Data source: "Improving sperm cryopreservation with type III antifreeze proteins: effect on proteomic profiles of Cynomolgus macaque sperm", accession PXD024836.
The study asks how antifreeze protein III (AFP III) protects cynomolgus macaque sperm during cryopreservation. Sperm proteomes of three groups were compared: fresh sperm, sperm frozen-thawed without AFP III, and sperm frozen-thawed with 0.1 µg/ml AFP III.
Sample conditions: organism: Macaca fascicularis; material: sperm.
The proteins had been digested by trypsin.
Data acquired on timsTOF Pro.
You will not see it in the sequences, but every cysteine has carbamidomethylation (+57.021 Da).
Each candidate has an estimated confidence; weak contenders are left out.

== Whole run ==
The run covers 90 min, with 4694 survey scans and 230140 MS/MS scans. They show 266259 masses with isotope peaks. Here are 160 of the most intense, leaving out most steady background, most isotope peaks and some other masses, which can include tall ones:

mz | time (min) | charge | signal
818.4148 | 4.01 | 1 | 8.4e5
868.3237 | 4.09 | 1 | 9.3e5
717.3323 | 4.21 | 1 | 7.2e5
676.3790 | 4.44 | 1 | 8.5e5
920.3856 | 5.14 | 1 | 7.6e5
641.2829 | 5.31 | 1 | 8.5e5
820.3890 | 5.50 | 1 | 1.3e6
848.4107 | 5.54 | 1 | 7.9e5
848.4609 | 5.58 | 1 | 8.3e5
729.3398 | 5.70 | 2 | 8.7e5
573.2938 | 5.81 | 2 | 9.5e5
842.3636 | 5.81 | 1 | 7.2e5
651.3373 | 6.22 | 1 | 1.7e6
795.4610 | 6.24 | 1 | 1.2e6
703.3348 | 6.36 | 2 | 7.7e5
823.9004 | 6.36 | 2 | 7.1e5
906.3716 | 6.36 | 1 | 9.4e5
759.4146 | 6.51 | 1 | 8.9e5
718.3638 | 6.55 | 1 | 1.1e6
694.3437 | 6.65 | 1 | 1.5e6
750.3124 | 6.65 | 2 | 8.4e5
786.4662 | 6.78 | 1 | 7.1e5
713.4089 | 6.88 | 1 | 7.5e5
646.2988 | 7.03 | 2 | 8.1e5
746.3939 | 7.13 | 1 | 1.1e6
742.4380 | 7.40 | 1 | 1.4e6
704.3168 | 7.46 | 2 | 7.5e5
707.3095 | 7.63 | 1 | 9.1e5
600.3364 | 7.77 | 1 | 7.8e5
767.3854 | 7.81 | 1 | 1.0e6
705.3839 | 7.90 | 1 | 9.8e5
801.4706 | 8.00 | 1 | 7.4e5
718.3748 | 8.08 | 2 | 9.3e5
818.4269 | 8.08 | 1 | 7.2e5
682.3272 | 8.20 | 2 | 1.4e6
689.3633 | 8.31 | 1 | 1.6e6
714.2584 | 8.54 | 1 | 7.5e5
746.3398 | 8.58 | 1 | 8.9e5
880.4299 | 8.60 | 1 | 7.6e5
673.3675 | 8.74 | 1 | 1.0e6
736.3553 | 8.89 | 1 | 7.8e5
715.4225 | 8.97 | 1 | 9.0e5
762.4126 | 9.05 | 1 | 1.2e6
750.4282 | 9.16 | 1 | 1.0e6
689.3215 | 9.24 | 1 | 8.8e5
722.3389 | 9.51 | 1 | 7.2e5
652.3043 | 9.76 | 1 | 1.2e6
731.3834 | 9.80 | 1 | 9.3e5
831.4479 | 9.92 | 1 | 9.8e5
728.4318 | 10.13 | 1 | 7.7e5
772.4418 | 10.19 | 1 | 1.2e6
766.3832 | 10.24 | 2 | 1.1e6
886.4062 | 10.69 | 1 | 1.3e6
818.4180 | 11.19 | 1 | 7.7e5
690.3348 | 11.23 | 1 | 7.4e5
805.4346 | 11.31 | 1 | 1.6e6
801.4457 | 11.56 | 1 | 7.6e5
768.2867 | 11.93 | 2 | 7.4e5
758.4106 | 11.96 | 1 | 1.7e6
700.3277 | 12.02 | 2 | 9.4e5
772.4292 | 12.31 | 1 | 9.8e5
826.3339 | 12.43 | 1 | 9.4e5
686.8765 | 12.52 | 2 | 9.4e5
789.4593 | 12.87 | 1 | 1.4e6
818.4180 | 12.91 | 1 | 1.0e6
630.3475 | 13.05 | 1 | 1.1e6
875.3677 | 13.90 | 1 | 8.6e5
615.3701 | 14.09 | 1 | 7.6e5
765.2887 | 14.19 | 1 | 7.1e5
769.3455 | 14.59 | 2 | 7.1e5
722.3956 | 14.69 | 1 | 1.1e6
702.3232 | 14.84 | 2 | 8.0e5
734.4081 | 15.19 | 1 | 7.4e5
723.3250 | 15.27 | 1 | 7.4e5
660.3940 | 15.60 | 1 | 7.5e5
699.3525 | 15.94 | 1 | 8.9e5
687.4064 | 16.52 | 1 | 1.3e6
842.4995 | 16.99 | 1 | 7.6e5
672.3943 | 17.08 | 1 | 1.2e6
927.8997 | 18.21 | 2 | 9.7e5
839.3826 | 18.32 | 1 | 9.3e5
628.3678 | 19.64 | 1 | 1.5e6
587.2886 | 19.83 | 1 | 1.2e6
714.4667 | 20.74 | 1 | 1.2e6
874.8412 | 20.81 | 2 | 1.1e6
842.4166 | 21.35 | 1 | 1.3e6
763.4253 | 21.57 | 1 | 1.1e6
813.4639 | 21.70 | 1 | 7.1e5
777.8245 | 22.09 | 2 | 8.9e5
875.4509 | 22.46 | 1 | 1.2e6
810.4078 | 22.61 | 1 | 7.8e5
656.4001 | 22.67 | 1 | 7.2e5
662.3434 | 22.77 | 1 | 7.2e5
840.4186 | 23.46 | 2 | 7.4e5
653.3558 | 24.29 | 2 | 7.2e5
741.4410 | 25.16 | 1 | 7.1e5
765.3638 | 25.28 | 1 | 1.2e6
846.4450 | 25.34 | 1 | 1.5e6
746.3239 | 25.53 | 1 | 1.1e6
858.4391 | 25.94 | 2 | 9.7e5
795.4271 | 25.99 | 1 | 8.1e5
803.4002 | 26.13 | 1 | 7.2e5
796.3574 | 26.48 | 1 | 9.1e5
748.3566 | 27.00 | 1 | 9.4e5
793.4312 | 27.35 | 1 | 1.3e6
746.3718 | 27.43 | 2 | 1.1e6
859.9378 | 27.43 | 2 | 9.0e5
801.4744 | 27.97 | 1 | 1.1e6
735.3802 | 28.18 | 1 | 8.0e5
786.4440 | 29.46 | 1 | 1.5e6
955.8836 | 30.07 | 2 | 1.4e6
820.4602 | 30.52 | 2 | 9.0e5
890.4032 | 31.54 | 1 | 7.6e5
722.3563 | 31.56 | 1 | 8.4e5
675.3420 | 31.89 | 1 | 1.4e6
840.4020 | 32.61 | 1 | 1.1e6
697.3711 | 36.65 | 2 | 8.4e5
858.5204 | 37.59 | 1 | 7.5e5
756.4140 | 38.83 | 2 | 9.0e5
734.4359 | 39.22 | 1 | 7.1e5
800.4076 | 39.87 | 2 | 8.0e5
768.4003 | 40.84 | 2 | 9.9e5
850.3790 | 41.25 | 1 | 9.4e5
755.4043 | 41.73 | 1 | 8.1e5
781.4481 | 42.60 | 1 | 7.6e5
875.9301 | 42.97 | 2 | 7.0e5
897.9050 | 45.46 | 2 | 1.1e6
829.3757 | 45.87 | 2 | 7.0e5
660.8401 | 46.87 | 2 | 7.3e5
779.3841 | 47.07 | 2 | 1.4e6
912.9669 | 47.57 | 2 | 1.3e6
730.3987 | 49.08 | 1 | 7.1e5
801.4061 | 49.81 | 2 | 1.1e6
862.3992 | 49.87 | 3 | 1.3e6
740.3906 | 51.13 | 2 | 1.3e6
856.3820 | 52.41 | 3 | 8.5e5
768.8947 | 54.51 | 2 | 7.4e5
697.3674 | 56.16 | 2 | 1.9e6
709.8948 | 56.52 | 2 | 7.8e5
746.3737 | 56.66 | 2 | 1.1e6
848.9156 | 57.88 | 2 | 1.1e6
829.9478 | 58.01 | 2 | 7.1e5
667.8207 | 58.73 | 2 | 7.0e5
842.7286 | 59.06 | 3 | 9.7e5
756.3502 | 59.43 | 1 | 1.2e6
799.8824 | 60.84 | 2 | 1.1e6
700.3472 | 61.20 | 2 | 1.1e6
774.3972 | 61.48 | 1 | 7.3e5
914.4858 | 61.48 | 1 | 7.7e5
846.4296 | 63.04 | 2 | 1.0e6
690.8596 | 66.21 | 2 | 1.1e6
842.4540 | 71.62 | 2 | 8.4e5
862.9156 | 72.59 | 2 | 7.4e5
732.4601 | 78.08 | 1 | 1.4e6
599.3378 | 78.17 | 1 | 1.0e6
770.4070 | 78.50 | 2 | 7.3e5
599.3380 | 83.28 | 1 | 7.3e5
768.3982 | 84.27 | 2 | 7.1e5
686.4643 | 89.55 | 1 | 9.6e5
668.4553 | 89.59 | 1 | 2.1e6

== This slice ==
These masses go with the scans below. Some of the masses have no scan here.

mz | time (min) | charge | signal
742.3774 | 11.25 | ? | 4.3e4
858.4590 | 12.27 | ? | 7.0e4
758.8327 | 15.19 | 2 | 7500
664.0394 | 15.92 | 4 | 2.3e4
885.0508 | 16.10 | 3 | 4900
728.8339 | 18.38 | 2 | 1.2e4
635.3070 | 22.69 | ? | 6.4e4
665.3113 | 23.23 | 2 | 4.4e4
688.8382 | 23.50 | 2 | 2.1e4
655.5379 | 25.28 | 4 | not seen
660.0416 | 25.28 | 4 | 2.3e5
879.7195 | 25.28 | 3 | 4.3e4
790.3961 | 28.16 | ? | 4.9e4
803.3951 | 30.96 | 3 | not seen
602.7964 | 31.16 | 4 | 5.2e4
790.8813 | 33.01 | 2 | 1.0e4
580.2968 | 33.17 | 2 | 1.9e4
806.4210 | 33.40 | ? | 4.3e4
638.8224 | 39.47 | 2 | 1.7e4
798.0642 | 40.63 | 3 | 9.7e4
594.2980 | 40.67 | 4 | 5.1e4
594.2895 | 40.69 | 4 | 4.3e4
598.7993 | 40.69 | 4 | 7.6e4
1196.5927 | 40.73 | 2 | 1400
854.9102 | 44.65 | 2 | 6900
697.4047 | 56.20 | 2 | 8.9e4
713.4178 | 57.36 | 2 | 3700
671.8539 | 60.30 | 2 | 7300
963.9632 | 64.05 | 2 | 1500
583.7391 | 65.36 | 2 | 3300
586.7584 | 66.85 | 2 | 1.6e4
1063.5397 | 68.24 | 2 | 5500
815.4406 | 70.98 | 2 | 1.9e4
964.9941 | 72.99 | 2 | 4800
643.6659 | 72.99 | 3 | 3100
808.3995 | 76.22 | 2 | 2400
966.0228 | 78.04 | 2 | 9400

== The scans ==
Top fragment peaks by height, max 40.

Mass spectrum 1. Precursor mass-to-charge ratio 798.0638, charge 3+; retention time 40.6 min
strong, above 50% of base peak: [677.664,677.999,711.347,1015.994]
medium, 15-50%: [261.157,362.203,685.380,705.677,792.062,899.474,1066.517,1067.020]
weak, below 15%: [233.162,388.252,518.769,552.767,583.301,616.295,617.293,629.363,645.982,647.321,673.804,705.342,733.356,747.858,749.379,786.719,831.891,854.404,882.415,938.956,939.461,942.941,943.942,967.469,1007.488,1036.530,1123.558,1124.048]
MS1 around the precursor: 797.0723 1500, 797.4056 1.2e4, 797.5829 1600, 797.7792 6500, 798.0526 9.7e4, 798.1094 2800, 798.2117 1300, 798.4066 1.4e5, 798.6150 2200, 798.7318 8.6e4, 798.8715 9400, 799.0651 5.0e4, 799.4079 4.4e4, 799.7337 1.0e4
Fragment matches: 233.162 [a2], 261.157 [b2], 362.203 [b3], 388.252 [y3], 518.769 [y9^2], 629.363 [b6], 647.321 [y11^2], 677.664 [y18^3], 677.999 [y18^3 M+1], 685.380 [y6], 711.347 [y19^3], 792.062 [prec-H2O^3], 831.891 [y14^2], 854.404 [b15^2], 882.415 [y15^2], 899.474 [y8], 938.956 [y16^2], 939.461 [y16^2 M+1], 1007.488 [y18-NH3^2], 1015.994 [y18^2], 1036.530 [y9], 1066.517 [y19^2], 1067.020 [y19^2 M+1]
Assignment: FLTPGLTHTMEQHVDPEALQK
Reliability: firm, 99%

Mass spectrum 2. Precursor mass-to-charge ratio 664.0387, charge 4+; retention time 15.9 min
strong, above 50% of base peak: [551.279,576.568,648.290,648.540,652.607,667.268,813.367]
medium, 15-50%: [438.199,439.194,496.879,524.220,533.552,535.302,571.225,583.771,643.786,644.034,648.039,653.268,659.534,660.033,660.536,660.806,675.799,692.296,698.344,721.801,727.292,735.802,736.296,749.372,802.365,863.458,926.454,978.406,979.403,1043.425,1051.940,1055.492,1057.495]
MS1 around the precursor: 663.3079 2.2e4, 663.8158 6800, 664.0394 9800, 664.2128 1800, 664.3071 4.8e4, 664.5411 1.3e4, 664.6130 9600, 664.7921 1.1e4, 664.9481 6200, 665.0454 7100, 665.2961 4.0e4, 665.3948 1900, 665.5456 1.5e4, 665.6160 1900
Fragment matches: 438.199 [y4], 533.552 [b13^3], 551.279 [y5], 576.568 [b14^3], 583.771 [y10-NH3^2], 648.039 [prec-CH4SO^4], 648.290 [prec-CH4SO^4 M+1], 648.540 [prec-CH4SO^4 M+2], 652.607 [b16^3], 659.534 [prec-H2O^4], 660.806 [y11^2], 667.268 [b11^2], 698.344 [y6], 727.292 [b12-NH3^2], 735.802 [b12^2], 749.372 [y7-CH4SO], 802.365 [b7], 813.367 [y7], 926.454 [y8], 978.406 [b16^2], 1043.425 [b17-NH3^2], 1051.940 [b17^2], 1055.492 [y9]
Assignment: RSDKGEEQCQDHQELDFISGM(+15.99)K
Reliability: good, 90%

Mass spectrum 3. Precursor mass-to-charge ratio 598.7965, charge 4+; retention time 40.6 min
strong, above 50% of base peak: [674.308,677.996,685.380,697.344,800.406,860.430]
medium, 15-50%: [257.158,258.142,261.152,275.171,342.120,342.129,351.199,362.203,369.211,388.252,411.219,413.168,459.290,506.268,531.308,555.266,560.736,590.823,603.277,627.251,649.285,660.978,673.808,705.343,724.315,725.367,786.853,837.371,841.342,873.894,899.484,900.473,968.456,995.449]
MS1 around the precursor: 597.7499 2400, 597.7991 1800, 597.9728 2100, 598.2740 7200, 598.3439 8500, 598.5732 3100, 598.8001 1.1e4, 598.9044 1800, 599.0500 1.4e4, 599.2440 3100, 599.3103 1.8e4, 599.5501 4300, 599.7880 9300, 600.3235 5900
The same neutral mass as scan 1, at another charge and at about the same time. Shared peaks include that scan's b3, y3, y6 and y8.
Fragment matches: 257.158 [y2-H2O], 258.142 [y2-NH3], 275.171 [y2], 342.129 [int DPE], 362.203 [b3], 369.211 [int LTPG], 388.252 [y3], 411.219 [int PEAL], 459.290 [y4], 506.268 [int PGLTH], 685.380 [y6], 800.406 [y7], 873.894 [y15-NH3^2], 899.484 [y8]
Assignment: FLTPGLTHTMEQHVDPEALQK
Reliability: good, 90%

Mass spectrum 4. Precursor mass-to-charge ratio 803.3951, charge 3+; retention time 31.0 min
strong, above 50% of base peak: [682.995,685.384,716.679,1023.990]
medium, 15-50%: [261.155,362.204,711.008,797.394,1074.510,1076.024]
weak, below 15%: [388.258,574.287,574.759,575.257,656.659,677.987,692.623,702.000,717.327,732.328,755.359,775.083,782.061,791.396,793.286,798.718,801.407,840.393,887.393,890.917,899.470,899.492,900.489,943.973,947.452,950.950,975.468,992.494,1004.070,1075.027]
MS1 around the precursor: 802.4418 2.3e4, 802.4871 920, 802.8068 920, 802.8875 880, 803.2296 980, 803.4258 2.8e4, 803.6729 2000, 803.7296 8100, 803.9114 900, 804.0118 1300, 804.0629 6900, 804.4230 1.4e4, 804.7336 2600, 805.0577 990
Against scan 1, the neutral mass is about 15.99 Da heavier. Recurring here: scan 1's b2, b3, y3, y6 and y8. Moved by the same mass, divided by the ion's charge: scan 1's y18^2 to 1023.990, y18^3 to 682.995, y19^2 to 1074.510, y19^3 to 716.679.
Fragment matches: 261.155 [b2], 362.204 [b3], 388.258 [y3], 574.287 [y10-NH3^2], 682.995 [y18^3], 685.384 [y6], 716.679 [y19^3], 755.359 [b13^2], 782.061 [prec-CH4SO^3], 797.394 [prec-H2O^3], 899.492 [y8], 975.468 [b17^2], 1023.990 [y18^2], 1074.510 [y19^2]
Assignment: FLTPGLTHTM(+15.99)EQHVDPEALQK
Reliability: good, 90%

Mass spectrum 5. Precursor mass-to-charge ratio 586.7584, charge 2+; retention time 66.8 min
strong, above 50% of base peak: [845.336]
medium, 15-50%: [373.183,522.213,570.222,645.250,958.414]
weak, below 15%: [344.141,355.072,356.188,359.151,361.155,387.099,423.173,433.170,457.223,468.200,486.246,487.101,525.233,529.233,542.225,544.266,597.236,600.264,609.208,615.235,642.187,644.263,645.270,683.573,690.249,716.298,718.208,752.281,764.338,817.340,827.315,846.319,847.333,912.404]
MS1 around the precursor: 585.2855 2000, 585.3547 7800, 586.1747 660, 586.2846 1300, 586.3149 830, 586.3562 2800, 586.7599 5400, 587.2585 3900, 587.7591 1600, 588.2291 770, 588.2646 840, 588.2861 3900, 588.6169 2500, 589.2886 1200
Fragment matches: nothing assigned
Assignment: no confident match

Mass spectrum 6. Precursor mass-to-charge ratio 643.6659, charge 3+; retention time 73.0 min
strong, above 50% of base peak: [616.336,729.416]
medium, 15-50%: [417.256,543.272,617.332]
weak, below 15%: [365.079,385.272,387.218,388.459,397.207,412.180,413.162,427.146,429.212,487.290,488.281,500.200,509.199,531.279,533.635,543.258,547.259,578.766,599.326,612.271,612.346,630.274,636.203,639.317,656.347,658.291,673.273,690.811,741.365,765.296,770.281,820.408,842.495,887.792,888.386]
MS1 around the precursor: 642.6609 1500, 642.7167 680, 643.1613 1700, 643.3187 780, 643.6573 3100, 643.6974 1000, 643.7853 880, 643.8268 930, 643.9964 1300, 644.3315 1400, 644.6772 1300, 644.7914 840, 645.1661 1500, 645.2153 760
Fragment matches: 397.207 [b4-NH3], 487.290 [y4], 543.272 [b5], 616.336 [y5], 639.317 [b6-NH3], 656.347 [b6], 729.416 [y6], 842.495 [y7]
Assignment: SLVNEISDNDILEALQR
Reliability: good, 90%

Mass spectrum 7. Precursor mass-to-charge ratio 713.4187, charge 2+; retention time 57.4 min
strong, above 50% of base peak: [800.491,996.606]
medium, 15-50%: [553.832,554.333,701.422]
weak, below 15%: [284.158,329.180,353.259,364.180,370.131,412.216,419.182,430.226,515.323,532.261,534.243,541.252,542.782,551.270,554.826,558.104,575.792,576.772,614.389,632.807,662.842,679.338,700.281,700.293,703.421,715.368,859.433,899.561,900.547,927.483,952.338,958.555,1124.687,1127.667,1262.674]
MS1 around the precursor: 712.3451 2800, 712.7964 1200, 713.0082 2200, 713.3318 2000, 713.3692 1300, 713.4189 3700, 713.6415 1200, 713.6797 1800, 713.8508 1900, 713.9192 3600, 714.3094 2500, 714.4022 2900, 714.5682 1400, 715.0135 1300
Fragment matches: 284.158 [b3-H2O], 329.180 [int SLQ], 412.216 [b4-H2O], 430.226 [b4], 515.323 [y4], 553.832 [y10-H2O^2], 614.389 [y5], 701.422 [y6], 800.491 [y7], 899.561 [y8], 996.606 [y9]
Assignment: TSLQPVVSVLNIR
Reliability: firm, 99%

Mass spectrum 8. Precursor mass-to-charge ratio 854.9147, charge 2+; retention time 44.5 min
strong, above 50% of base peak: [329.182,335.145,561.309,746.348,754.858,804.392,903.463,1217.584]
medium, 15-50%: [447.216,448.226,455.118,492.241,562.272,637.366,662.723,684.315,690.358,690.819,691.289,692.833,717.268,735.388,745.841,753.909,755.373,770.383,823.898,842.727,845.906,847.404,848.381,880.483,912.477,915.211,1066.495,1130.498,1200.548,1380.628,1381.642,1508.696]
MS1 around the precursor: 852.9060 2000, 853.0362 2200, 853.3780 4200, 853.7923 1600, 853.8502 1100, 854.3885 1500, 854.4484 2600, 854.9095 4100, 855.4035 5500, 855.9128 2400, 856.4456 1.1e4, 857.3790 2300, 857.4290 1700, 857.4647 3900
Fragment matches: 329.182 [b3], 335.145 [y2], 448.226 [y3], 492.241 [b4], 561.309 [y4], 690.358 [y5], 690.819 [y11^2], 745.841 [y12-H2O^2], 746.348 [y12-NH3^2], 754.858 [y12^2], 804.392 [y6], 845.906 [prec-H2O^2], 903.463 [y7], 1130.498 [b10-H2O], 1200.548 [y10-NH3], 1217.584 [y10], 1380.628 [y11], 1381.642 [y11 M+1], 1508.696 [y12]
Assignment: SLQYGEQVNEILCR
Reliability: firm, 99%

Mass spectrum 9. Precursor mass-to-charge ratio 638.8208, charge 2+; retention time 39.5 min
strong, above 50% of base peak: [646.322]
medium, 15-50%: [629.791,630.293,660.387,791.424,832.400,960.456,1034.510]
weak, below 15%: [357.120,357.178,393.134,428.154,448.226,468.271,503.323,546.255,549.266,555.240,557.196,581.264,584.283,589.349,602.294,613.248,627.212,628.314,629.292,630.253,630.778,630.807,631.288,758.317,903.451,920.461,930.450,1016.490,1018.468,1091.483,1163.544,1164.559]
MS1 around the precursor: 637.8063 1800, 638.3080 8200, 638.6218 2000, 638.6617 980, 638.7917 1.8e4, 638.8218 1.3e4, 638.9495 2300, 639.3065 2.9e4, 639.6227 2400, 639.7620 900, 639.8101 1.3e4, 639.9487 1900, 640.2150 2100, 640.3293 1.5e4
Fragment matches: 357.178 [b3], 589.349 [y5], 660.387 [y6], 791.424 [y7], 903.451 [y8-NH3], 920.461 [y8], 1016.490 [y9-H2O], 1034.510 [y9], 1163.544 [y10]
Assignment: LENEMASILEK
Reliability: firm, 99%
Looks chimeric with: QGMGAWPTWSR, charge 2, m/z 638.79; its peaks: 448.226 [y3], 646.322 [y5], 832.400 [y6], 960.456 [y8]

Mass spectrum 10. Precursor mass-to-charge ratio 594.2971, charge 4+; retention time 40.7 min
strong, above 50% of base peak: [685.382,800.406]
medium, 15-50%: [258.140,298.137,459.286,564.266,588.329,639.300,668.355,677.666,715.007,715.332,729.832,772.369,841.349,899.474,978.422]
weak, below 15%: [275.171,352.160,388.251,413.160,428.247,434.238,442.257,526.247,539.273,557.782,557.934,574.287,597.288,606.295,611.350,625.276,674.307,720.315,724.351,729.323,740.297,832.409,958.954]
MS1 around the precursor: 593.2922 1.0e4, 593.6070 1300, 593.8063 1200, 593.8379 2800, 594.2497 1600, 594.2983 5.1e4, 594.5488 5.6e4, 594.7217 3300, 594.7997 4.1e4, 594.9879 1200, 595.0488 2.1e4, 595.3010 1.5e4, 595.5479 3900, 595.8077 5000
Fragment matches: 258.140 [y2-NH3], 275.171 [y2], 298.137 [int PEA], 352.160 [int HVD], 388.251 [y3], 413.160 [int DPEA], 442.257 [y4-NH3], 459.286 [y4], 539.273 [int PEALQ], 574.287 [y10-NH3^2], 588.329 [y5], 611.350 [b6], 639.300 [b17^3], 668.355 [y6-NH3], 677.666 [y18^3], 685.382 [y6], 729.832 [b13-NH3^2], 800.406 [y7], 899.474 [y8], 958.954 [y17-NH3^2]
Assignment: FLT(-18.01)PGLTHTMEQHVDPEALQK
Reliability: speculative, 15%
Other contenders: FLTPGLTHT(-18.01)MEQHVDPEALQK (speculative, 10%); FLTPGLT(-18.01)HTMEQHVDPEALQK (speculative, 5%)

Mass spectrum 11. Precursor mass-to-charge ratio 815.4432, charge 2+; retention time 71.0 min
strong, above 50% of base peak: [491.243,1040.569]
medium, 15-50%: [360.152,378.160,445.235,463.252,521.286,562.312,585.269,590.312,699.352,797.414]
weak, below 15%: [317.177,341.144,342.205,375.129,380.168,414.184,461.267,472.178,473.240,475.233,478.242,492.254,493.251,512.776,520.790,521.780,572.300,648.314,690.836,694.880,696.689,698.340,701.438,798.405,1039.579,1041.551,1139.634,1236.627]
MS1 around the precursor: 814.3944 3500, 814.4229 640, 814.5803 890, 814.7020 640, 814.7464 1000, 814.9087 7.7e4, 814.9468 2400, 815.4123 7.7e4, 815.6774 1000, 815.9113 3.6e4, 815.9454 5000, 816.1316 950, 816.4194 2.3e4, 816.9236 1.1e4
Fragment matches: 341.144 [int PQD], 360.152 [b3-H2O], 375.129 [int QDM], 378.160 [b3], 461.267 [int TFLV], 463.252 [y8-H2O^2], 472.178 [int PQDM], 473.240 [int DMIL], 491.243 [b4], 520.790 [y9^2], 572.300 [b5-H2O], 590.312 [b5], 797.414 [b7-H2O], 1040.569 [y9], 1139.634 [y10]
Assignment: ETFLVPQDMILVPK
Reliability: tentative, 60%

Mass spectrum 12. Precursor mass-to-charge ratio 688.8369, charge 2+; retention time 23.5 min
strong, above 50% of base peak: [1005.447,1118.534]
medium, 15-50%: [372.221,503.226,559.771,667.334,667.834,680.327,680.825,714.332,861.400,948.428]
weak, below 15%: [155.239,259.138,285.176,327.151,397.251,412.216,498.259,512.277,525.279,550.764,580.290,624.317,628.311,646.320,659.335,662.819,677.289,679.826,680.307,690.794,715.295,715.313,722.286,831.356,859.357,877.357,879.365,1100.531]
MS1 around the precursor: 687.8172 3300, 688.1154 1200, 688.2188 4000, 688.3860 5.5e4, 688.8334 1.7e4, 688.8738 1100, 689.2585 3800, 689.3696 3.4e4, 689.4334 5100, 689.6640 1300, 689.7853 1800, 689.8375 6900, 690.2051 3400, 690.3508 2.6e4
Fragment matches: 259.138 [b2], 372.221 [b3], 397.251 [y3], 412.216 [b4-NH3], 498.259 [b5-H2O], 503.226 [y9^2], 512.277 [y4], 550.764 [y10-H2O^2], 559.771 [y10^2], 679.826 [prec-H2O^2], 680.327 [prec-NH3^2], 680.825 [prec-NH3^2 M+1], 714.332 [y6], 861.400 [y7], 948.428 [y8], 1005.447 [y9], 1100.531 [y10-H2O], 1118.534 [y10]
Assignment: SK(+43.01)LGSFSDDLHK
Reliability: fair, 80%
Other contenders: (+43.01)-SKLGSFSDDLHK (speculative, 10%)

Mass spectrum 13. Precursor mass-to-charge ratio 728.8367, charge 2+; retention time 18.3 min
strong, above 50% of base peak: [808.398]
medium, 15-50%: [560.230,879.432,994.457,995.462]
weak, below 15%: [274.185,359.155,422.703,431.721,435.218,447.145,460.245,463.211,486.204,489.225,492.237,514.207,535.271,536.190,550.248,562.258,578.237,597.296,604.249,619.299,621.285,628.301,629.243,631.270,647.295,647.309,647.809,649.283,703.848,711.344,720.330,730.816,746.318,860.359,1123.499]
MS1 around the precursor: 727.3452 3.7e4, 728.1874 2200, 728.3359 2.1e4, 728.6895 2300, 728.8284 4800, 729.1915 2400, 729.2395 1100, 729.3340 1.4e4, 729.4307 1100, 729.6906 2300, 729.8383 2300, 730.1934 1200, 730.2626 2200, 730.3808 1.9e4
Fragment matches: 274.185 [y2], 435.218 [a4], 460.245 [y4], 463.211 [b4], 489.225 [y10-NH3^2], 550.248 [a5], 560.230 [b5-H2O], 562.258 [y11^2], 578.237 [b5], 597.296 [y5], 631.270 [b6-H2O], 647.309 [y13^2], 647.809 [y13^2 M+1], 649.283 [b6], 711.344 [y7], 720.330 [prec-NH3^2], 746.318 [b7], 808.398 [y8], 860.359 [b9], 879.432 [y9], 994.457 [y10], 1123.499 [y11]
Assignment: YGLEDAPGGHGEVR
Reliability: firm, 99%

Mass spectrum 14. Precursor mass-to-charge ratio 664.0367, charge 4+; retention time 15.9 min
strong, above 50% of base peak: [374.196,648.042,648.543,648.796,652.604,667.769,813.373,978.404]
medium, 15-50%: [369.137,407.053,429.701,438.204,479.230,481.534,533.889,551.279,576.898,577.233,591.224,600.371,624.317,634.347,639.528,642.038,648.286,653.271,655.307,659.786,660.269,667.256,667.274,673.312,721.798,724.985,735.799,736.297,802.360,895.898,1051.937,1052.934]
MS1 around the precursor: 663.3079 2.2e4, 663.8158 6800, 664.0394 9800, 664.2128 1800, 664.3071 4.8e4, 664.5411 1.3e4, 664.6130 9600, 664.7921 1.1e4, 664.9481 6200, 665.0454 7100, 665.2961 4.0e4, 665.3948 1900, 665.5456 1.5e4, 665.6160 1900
The same precursor as scan 2 and at about the same time. Shared peaks include scan 2's b11^2, b12^2, b16^2, b16^3, b17^2, y4, y5 and y7.
Fragment matches: 438.204 [y4], 551.279 [y5], 634.347 [y6-CH4SO], 648.042 [prec-CH4SO^4], 652.604 [b16^3], 655.307 [b6-H2O], 659.786 [prec-NH3^4], 667.274 [b11^2], 673.312 [b6], 735.799 [b12^2], 736.297 [b12^2 M+1], 802.360 [b7], 813.373 [y7], 978.404 [b16^2], 1051.937 [b17^2]
Assignment: RSDKGEEQCQDHQELDFISGM(+15.99)K
Reliability: good, 90%

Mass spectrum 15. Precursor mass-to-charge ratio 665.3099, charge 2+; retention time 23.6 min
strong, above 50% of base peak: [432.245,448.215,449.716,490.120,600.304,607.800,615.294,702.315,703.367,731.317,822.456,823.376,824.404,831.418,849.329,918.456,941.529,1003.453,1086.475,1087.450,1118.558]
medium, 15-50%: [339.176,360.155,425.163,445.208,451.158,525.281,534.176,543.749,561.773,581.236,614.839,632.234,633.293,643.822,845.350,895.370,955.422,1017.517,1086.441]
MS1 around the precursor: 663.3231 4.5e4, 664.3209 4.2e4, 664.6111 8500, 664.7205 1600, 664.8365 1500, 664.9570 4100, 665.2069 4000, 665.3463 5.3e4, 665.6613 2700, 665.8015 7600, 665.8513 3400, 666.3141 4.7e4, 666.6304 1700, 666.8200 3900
Fragment matches: 543.749 [y9^2], 607.800 [y10^2], 824.404 [y7], 955.422 [b8]
Assignment: DKDFSHPQMPK
Reliability: fair, 80%

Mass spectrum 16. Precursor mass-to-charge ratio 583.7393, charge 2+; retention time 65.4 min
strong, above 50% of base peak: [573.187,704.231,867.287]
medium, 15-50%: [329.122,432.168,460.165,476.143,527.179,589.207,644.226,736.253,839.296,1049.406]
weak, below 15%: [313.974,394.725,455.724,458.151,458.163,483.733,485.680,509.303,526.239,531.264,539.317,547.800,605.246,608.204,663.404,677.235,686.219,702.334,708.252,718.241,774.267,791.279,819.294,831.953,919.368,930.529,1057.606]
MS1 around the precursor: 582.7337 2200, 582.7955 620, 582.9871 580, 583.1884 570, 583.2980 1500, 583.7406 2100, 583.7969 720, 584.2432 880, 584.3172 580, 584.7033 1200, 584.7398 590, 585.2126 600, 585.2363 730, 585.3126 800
Fragment matches: nothing assigned
Assignment: no peptide assigned

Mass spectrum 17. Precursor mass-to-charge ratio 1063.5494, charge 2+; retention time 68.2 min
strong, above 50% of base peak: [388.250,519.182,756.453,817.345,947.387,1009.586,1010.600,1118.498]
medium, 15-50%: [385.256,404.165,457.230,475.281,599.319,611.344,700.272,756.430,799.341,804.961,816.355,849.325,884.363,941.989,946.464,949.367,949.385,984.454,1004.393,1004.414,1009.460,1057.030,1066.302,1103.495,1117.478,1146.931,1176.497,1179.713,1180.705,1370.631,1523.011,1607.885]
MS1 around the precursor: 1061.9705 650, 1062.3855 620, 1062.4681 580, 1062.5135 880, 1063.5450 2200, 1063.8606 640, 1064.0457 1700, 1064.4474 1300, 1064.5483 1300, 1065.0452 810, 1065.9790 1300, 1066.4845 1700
Fragment matches: 388.250 [y4], 404.165 [b4], 475.281 [y5], 519.182 [b5], 599.319 [int PSIMGI], 756.453 [y8], 816.355 [b8], 941.989 [y19^2], 947.387 [b9], 1004.414 [b10], 1009.586 [y11], 1117.478 [b11], 1179.713 [y13], 1370.631 [b14], 1607.885 [y17]
Assignment: VSGCDPSIMGIGPVPAISGALK
Reliability: good, 90%

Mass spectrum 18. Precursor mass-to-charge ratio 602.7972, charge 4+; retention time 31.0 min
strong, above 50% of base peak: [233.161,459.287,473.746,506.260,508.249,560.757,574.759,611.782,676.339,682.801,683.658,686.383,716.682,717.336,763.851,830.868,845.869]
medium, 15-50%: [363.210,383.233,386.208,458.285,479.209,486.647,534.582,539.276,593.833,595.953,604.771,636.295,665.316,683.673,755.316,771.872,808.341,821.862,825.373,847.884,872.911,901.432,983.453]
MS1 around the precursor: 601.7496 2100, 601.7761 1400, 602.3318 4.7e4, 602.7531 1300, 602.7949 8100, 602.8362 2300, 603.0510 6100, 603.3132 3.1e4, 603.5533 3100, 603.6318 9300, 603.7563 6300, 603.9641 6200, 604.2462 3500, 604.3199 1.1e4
Fragment matches: 233.161 [a2], 459.287 [y4], 716.682 [y19^3]
Assignment: FLTPGLTHTM(+15.99)EQHVDPEALQK
Reliability: tentative, 60%

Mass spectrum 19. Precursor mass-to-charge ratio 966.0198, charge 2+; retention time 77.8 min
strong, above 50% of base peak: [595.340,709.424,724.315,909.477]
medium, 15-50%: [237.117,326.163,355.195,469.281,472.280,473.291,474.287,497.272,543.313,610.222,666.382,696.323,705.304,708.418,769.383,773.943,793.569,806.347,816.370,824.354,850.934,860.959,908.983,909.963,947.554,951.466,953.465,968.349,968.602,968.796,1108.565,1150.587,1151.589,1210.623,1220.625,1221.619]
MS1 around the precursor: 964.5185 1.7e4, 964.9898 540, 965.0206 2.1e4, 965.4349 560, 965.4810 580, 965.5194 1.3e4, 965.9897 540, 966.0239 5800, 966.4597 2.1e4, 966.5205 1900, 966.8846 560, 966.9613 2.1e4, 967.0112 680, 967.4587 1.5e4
Fragment matches: nothing assigned
Assignment: no confident match

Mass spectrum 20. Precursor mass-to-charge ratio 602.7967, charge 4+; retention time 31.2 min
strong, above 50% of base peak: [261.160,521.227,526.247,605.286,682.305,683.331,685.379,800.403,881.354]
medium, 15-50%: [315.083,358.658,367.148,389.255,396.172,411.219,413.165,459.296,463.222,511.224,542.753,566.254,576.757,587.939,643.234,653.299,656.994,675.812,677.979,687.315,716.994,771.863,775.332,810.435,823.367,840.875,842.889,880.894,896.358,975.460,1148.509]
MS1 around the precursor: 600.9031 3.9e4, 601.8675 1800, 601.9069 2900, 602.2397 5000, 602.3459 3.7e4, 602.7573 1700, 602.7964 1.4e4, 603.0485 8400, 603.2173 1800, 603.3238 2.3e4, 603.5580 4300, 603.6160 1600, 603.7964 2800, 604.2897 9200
Same neutral mass as scan 4, in a different charge state and at about the same time. The peaks in common include scan 4's b2, b17^2 and y6.
Fragment matches: 261.160 [b2], 459.296 [y4], 685.379 [y6], 800.403 [y7], 975.460 [b17^2]
Assignment: FLTPGLTHTM(+15.99)EQHVDPEALQK
Reliability: tentative, 60%

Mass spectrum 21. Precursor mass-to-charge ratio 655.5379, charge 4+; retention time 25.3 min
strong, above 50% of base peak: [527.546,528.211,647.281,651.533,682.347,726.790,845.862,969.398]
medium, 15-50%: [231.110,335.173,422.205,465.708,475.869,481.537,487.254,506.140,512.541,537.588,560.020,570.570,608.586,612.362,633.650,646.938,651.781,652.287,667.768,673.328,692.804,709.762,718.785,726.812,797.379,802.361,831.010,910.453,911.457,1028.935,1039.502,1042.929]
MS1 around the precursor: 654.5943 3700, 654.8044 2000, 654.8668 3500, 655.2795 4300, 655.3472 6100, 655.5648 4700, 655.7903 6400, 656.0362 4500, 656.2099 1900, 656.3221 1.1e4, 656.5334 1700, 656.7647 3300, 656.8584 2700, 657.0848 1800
Fragment matches: 335.173 [y3], 422.205 [y4], 465.708 [b8^2], 487.254 [b4], 527.546 [b13^3], 570.570 [b14^3], 673.328 [b6], 682.347 [y6], 692.804 [y12-NH3^2], 726.790 [b12^2], 797.379 [y7], 802.361 [b7], 910.453 [y8], 911.457 [y8 M+1], 969.398 [b16^2], 1039.502 [y9], 1042.929 [b17^2]
Assignment: RSDKGEEQCQD(-18.01)HQELDFISGMK
Reliability: good, 85%

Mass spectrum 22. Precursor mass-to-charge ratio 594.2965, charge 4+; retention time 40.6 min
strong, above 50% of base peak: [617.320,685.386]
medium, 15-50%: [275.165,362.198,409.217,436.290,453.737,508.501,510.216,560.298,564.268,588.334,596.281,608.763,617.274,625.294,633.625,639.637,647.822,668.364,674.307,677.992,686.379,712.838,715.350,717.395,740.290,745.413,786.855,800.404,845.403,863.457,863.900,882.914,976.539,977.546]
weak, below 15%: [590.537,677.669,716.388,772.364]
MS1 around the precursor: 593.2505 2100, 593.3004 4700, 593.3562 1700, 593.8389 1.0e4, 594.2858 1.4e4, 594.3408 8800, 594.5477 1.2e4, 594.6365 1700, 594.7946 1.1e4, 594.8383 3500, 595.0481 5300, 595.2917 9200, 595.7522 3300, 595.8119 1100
Fragment matches: 275.165 [y2], 362.198 [b3], 409.217 [int GLTH], 588.334 [y5], 596.281 [b16^3], 668.364 [y6-NH3], 685.386 [y6], 712.838 [y12^2], 800.404 [y7], 845.403 [b15^2]
Assignment: FLTPGLTHT(-18.01)MEQHVDPEALQK
Reliability: speculative, 15%
Other contenders: FLTPGLT(-18.01)HTMEQHVDPEALQK (speculative, 15%); FLT(-18.01)PGLTHTMEQHVDPEALQK (speculative, 5%)

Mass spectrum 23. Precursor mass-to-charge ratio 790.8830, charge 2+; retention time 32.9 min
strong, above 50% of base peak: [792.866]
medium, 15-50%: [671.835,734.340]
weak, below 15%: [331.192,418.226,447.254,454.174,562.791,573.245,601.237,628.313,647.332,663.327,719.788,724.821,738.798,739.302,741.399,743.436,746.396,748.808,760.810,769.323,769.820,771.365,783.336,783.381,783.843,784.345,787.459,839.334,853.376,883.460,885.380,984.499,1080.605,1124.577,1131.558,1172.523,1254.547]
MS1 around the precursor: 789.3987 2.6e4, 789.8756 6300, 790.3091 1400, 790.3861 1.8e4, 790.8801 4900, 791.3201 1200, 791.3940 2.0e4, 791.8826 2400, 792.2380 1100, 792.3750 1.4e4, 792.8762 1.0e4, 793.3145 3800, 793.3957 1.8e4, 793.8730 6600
Fragment matches: 734.340 [y13^2], 784.345 [y6], 885.380 [y7], 1172.523 [y10]
Assignment: IPPTSSITSCFQSR
Reliability: good, 90%

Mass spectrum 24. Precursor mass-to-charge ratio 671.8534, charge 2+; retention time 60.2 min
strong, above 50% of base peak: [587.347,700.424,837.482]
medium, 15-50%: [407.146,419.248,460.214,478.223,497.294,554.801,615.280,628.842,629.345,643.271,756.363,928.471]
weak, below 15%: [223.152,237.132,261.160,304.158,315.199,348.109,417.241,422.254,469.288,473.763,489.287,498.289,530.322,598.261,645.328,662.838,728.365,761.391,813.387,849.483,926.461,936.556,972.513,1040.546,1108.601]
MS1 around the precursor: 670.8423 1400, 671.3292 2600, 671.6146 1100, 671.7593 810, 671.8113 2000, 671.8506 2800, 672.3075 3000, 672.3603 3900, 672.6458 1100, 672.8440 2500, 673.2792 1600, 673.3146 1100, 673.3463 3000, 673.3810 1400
Fragment matches: 237.132 [int VH], 304.158 [y2], 407.146 [b4], 417.241 [y3], 419.248 [y7^2], 497.294 [y9^2], 530.322 [y4], 554.801 [y10^2], 587.347 [y5], 615.280 [a6], 643.271 [b6], 662.838 [prec-H2O^2], 700.424 [y6], 728.365 [a7], 756.363 [b7], 813.387 [b8], 837.482 [y7], 926.461 [b9], 936.556 [y8], 1108.601 [y10]
Assignment: SFDGVHLGIIER
Reliability: firm, 99%

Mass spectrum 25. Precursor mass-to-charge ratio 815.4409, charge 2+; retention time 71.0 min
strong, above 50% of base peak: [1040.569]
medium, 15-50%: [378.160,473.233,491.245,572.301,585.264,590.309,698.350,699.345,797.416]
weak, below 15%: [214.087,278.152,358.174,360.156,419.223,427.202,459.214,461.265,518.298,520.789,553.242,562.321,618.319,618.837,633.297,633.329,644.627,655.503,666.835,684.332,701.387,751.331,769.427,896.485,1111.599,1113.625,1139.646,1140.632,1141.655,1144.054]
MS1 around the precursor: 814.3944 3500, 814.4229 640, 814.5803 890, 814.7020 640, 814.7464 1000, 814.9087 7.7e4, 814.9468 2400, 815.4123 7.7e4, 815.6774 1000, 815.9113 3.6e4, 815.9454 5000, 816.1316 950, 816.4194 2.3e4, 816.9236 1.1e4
Fragment matches: 360.156 [b3-H2O], 378.160 [b3], 473.233 [b4-H2O], 491.245 [b4], 520.789 [y9^2], 562.321 [a5], 572.301 [b5-H2O], 585.264 [int PQDMI], 590.309 [b5], 698.350 [int PQDMIL], 797.416 [b7-H2O], 1040.569 [y9], 1139.646 [y10]
Assignment: ETFLVPQDMILVPK
Reliability: tentative, 60%

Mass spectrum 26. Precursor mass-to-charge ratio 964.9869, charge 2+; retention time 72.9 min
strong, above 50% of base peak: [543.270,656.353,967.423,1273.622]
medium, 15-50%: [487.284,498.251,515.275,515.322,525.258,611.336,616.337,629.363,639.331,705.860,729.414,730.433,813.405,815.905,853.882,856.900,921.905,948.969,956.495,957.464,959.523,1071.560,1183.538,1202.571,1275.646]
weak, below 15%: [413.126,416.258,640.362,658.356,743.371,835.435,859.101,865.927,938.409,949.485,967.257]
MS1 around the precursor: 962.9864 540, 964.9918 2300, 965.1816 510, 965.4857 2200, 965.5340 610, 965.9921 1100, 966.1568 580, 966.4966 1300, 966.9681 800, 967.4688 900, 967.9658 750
Same neutral mass as scan 6, in a different charge state and at about the same time. Recurring here: that scan's b5, b6, y4, y5 and y6.
Fragment matches: 416.258 [y3], 487.284 [y4], 515.275 [a5], 525.258 [b5-H2O], 543.270 [b5], 616.337 [y5], 639.331 [b6-NH3], 656.353 [b6], 729.414 [y6], 743.371 [b7], 1071.560 [y9], 1183.538 [b11-NH3], 1273.622 [y11]
Assignment: SLVNEISDNDILEALQR
Reliability: good, 90%

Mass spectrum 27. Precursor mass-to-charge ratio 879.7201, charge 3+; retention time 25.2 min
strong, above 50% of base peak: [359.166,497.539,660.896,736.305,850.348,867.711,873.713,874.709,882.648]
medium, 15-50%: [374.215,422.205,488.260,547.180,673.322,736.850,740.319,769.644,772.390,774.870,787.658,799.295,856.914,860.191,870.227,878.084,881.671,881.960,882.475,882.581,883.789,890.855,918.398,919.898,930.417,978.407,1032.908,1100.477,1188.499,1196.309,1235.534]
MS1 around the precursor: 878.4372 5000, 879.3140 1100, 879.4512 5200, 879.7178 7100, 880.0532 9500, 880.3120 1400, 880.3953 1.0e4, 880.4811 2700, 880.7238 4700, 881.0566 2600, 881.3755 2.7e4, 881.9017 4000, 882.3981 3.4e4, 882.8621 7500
Compared with scan 21, this peptide measures about 18.02 Da heavier. The peaks in common include scan 21's b6 and y4. Shifted by that mass, divided by the ion's charge: that scan's b16^2 to 978.407.
Fragment matches: 359.166 [b3], 422.205 [y4], 547.180 [int EEQC], 673.322 [b6], 873.713 [prec-H2O^3], 918.398 [y15^2], 930.417 [b8], 978.407 [b16^2], 1188.499 [y20-H2O^2]
Assignment: RSDKGEEQCQDHQELDFISGMK
Reliability: good, 90%

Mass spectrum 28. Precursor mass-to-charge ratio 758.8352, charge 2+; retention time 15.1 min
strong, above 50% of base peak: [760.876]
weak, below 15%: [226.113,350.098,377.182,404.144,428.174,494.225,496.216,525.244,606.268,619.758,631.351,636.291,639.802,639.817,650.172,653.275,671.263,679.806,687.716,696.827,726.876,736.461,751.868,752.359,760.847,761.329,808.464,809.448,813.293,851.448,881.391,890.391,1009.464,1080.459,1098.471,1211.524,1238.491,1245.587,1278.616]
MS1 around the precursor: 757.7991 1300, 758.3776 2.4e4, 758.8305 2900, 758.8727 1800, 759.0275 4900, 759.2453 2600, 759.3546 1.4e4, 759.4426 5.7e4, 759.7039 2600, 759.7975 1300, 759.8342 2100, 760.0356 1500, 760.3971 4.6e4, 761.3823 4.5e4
Fragment matches: 377.182 [b3], 494.225 [y4], 636.291 [b5], 752.359 [y6], 881.391 [y7], 1009.464 [y8]
Assignment: YVNMQESK(+43.01)TDMK
Reliability: speculative, 35%
Other contenders: YVNMQESKTDMK(+43.01) (speculative, 5%)

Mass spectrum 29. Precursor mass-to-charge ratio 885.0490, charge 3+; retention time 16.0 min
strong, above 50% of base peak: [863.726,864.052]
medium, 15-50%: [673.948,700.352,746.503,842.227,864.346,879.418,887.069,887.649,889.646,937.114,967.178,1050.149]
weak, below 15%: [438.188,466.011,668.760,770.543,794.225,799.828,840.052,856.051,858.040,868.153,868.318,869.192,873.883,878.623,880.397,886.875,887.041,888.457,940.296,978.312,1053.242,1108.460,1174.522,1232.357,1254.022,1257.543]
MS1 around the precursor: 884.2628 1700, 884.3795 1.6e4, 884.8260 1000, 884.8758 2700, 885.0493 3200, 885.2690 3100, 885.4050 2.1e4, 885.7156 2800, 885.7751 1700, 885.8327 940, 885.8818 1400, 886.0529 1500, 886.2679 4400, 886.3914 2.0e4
Fragment matches: 799.828 [b13^2], 863.726 [prec-CH4SO^3], 864.346 [b14^2], 1254.022 [b21^2]
Assignment: RSDKGEEQCQDHQELDFISGM(+15.99)K
Reliability: tentative, 60%

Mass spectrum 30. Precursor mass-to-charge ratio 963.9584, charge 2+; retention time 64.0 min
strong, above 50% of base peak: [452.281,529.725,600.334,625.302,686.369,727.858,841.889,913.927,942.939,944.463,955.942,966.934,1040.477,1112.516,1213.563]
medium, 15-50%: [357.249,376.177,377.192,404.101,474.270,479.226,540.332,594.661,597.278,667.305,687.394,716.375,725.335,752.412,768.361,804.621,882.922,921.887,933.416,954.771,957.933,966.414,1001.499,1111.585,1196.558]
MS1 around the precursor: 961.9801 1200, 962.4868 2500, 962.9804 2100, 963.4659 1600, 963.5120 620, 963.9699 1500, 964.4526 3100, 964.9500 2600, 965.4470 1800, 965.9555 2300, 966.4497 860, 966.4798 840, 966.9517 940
Fragment matches: 377.192 [y3], 600.334 [b5], 625.302 [y5], 768.361 [y14-H2O^2], 841.889 [y15^2], 944.463 [b9], 966.414 [y8-NH3], 1040.477 [y9]
Assignment: MLEILDTAGTEQFTAMR
Reliability: tentative, 55%

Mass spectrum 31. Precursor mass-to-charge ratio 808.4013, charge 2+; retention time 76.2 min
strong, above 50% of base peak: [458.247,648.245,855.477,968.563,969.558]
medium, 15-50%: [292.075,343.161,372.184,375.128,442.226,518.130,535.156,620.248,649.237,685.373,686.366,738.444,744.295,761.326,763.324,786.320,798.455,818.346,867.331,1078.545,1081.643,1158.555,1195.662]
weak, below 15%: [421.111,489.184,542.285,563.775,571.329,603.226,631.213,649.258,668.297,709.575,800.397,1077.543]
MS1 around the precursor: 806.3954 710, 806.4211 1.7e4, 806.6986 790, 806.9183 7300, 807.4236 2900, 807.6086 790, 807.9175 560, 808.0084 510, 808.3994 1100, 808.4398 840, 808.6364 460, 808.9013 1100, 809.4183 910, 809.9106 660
Fragment matches: 292.075 [b2], 375.128 [int MEN], 458.247 [y3], 518.130 [b4-NH3], 535.156 [b4], 571.329 [y4], 620.248 [a5], 631.213 [b5-NH3], 648.245 [b5], 685.373 [y5], 744.295 [b6-NH3], 761.326 [b6], 798.455 [y6], 818.346 [b7], 855.477 [y7], 968.563 [y8], 1081.643 [y9], 1158.555 [b10]
Assignment: CMENILGLNLPWR
Reliability: firm, 99%

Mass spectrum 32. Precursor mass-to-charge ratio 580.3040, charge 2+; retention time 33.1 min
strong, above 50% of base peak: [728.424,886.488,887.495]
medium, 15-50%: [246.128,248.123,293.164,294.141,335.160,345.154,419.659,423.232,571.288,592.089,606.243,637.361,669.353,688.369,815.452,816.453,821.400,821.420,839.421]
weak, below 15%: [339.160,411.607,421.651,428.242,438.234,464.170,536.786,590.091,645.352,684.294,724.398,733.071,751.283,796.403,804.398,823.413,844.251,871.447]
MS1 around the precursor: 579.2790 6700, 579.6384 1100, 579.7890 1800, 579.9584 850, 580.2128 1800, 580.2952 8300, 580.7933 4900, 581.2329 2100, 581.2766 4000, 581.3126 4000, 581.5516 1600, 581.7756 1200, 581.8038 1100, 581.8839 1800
Fragment matches: 246.128 [a2], 345.154 [b3], 728.424 [y7], 815.452 [y8], 886.488 [y9], 887.495 [y9 M+1]
Assignment: CIASPSTPKAK
Reliability: tentative, 40%

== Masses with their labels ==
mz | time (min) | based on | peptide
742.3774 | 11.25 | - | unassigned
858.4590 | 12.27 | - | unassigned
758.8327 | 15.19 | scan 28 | YVNMQESK(+43.01)TDMK (only a guess)
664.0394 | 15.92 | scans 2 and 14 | RSDKGEEQCQDHQELDFISGM(+15.99)K
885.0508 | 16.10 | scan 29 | RSDKGEEQCQDHQELDFISGM(+15.99)K (uncertain)
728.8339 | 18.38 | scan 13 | YGLEDAPGGHGEVR
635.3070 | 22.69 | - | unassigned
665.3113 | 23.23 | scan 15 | DKDFSHPQMPK (uncertain)
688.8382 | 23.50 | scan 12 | SK(+43.01)LGSFSDDLHK (site uncertain)
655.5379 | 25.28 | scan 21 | RSDKGEEQCQD(-18.01)HQELDFISGMK
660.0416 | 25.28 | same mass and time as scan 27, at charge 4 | RSDKGEEQCQDHQELDFISGMK
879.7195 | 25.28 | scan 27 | RSDKGEEQCQDHQELDFISGMK
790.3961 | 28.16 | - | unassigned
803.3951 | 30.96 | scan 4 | FLTPGLTHTM(+15.99)EQHVDPEALQK
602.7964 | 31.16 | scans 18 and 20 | FLTPGLTHTM(+15.99)EQHVDPEALQK (uncertain)
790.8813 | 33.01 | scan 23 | IPPTSSITSCFQSR
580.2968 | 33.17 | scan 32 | CIASPSTPKAK (only a guess)
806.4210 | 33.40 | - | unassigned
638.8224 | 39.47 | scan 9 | LENEMASILEK
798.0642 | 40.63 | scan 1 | FLTPGLTHTMEQHVDPEALQK
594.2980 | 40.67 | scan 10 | FLT(-18.01)PGLTHTMEQHVDPEALQK (only a guess)
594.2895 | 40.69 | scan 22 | FLTPGLTHT(-18.01)MEQHVDPEALQK (only a guess)
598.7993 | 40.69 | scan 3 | FLTPGLTHTMEQHVDPEALQK
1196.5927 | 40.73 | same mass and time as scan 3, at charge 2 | FLTPGLTHTMEQHVDPEALQK
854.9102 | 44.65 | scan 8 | SLQYGEQVNEILCR
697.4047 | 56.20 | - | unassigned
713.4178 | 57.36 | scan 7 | TSLQPVVSVLNIR
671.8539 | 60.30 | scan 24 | SFDGVHLGIIER
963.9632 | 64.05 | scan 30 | MLEILDTAGTEQFTAMR (uncertain)
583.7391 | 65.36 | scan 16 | unassigned
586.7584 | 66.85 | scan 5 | unassigned
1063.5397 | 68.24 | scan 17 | VSGCDPSIMGIGPVPAISGALK
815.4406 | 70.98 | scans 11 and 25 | ETFLVPQDMILVPK (uncertain)
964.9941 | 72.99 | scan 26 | SLVNEISDNDILEALQR
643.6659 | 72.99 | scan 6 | SLVNEISDNDILEALQR
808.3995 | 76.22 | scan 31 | CMENILGLNLPWR
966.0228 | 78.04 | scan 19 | unassigned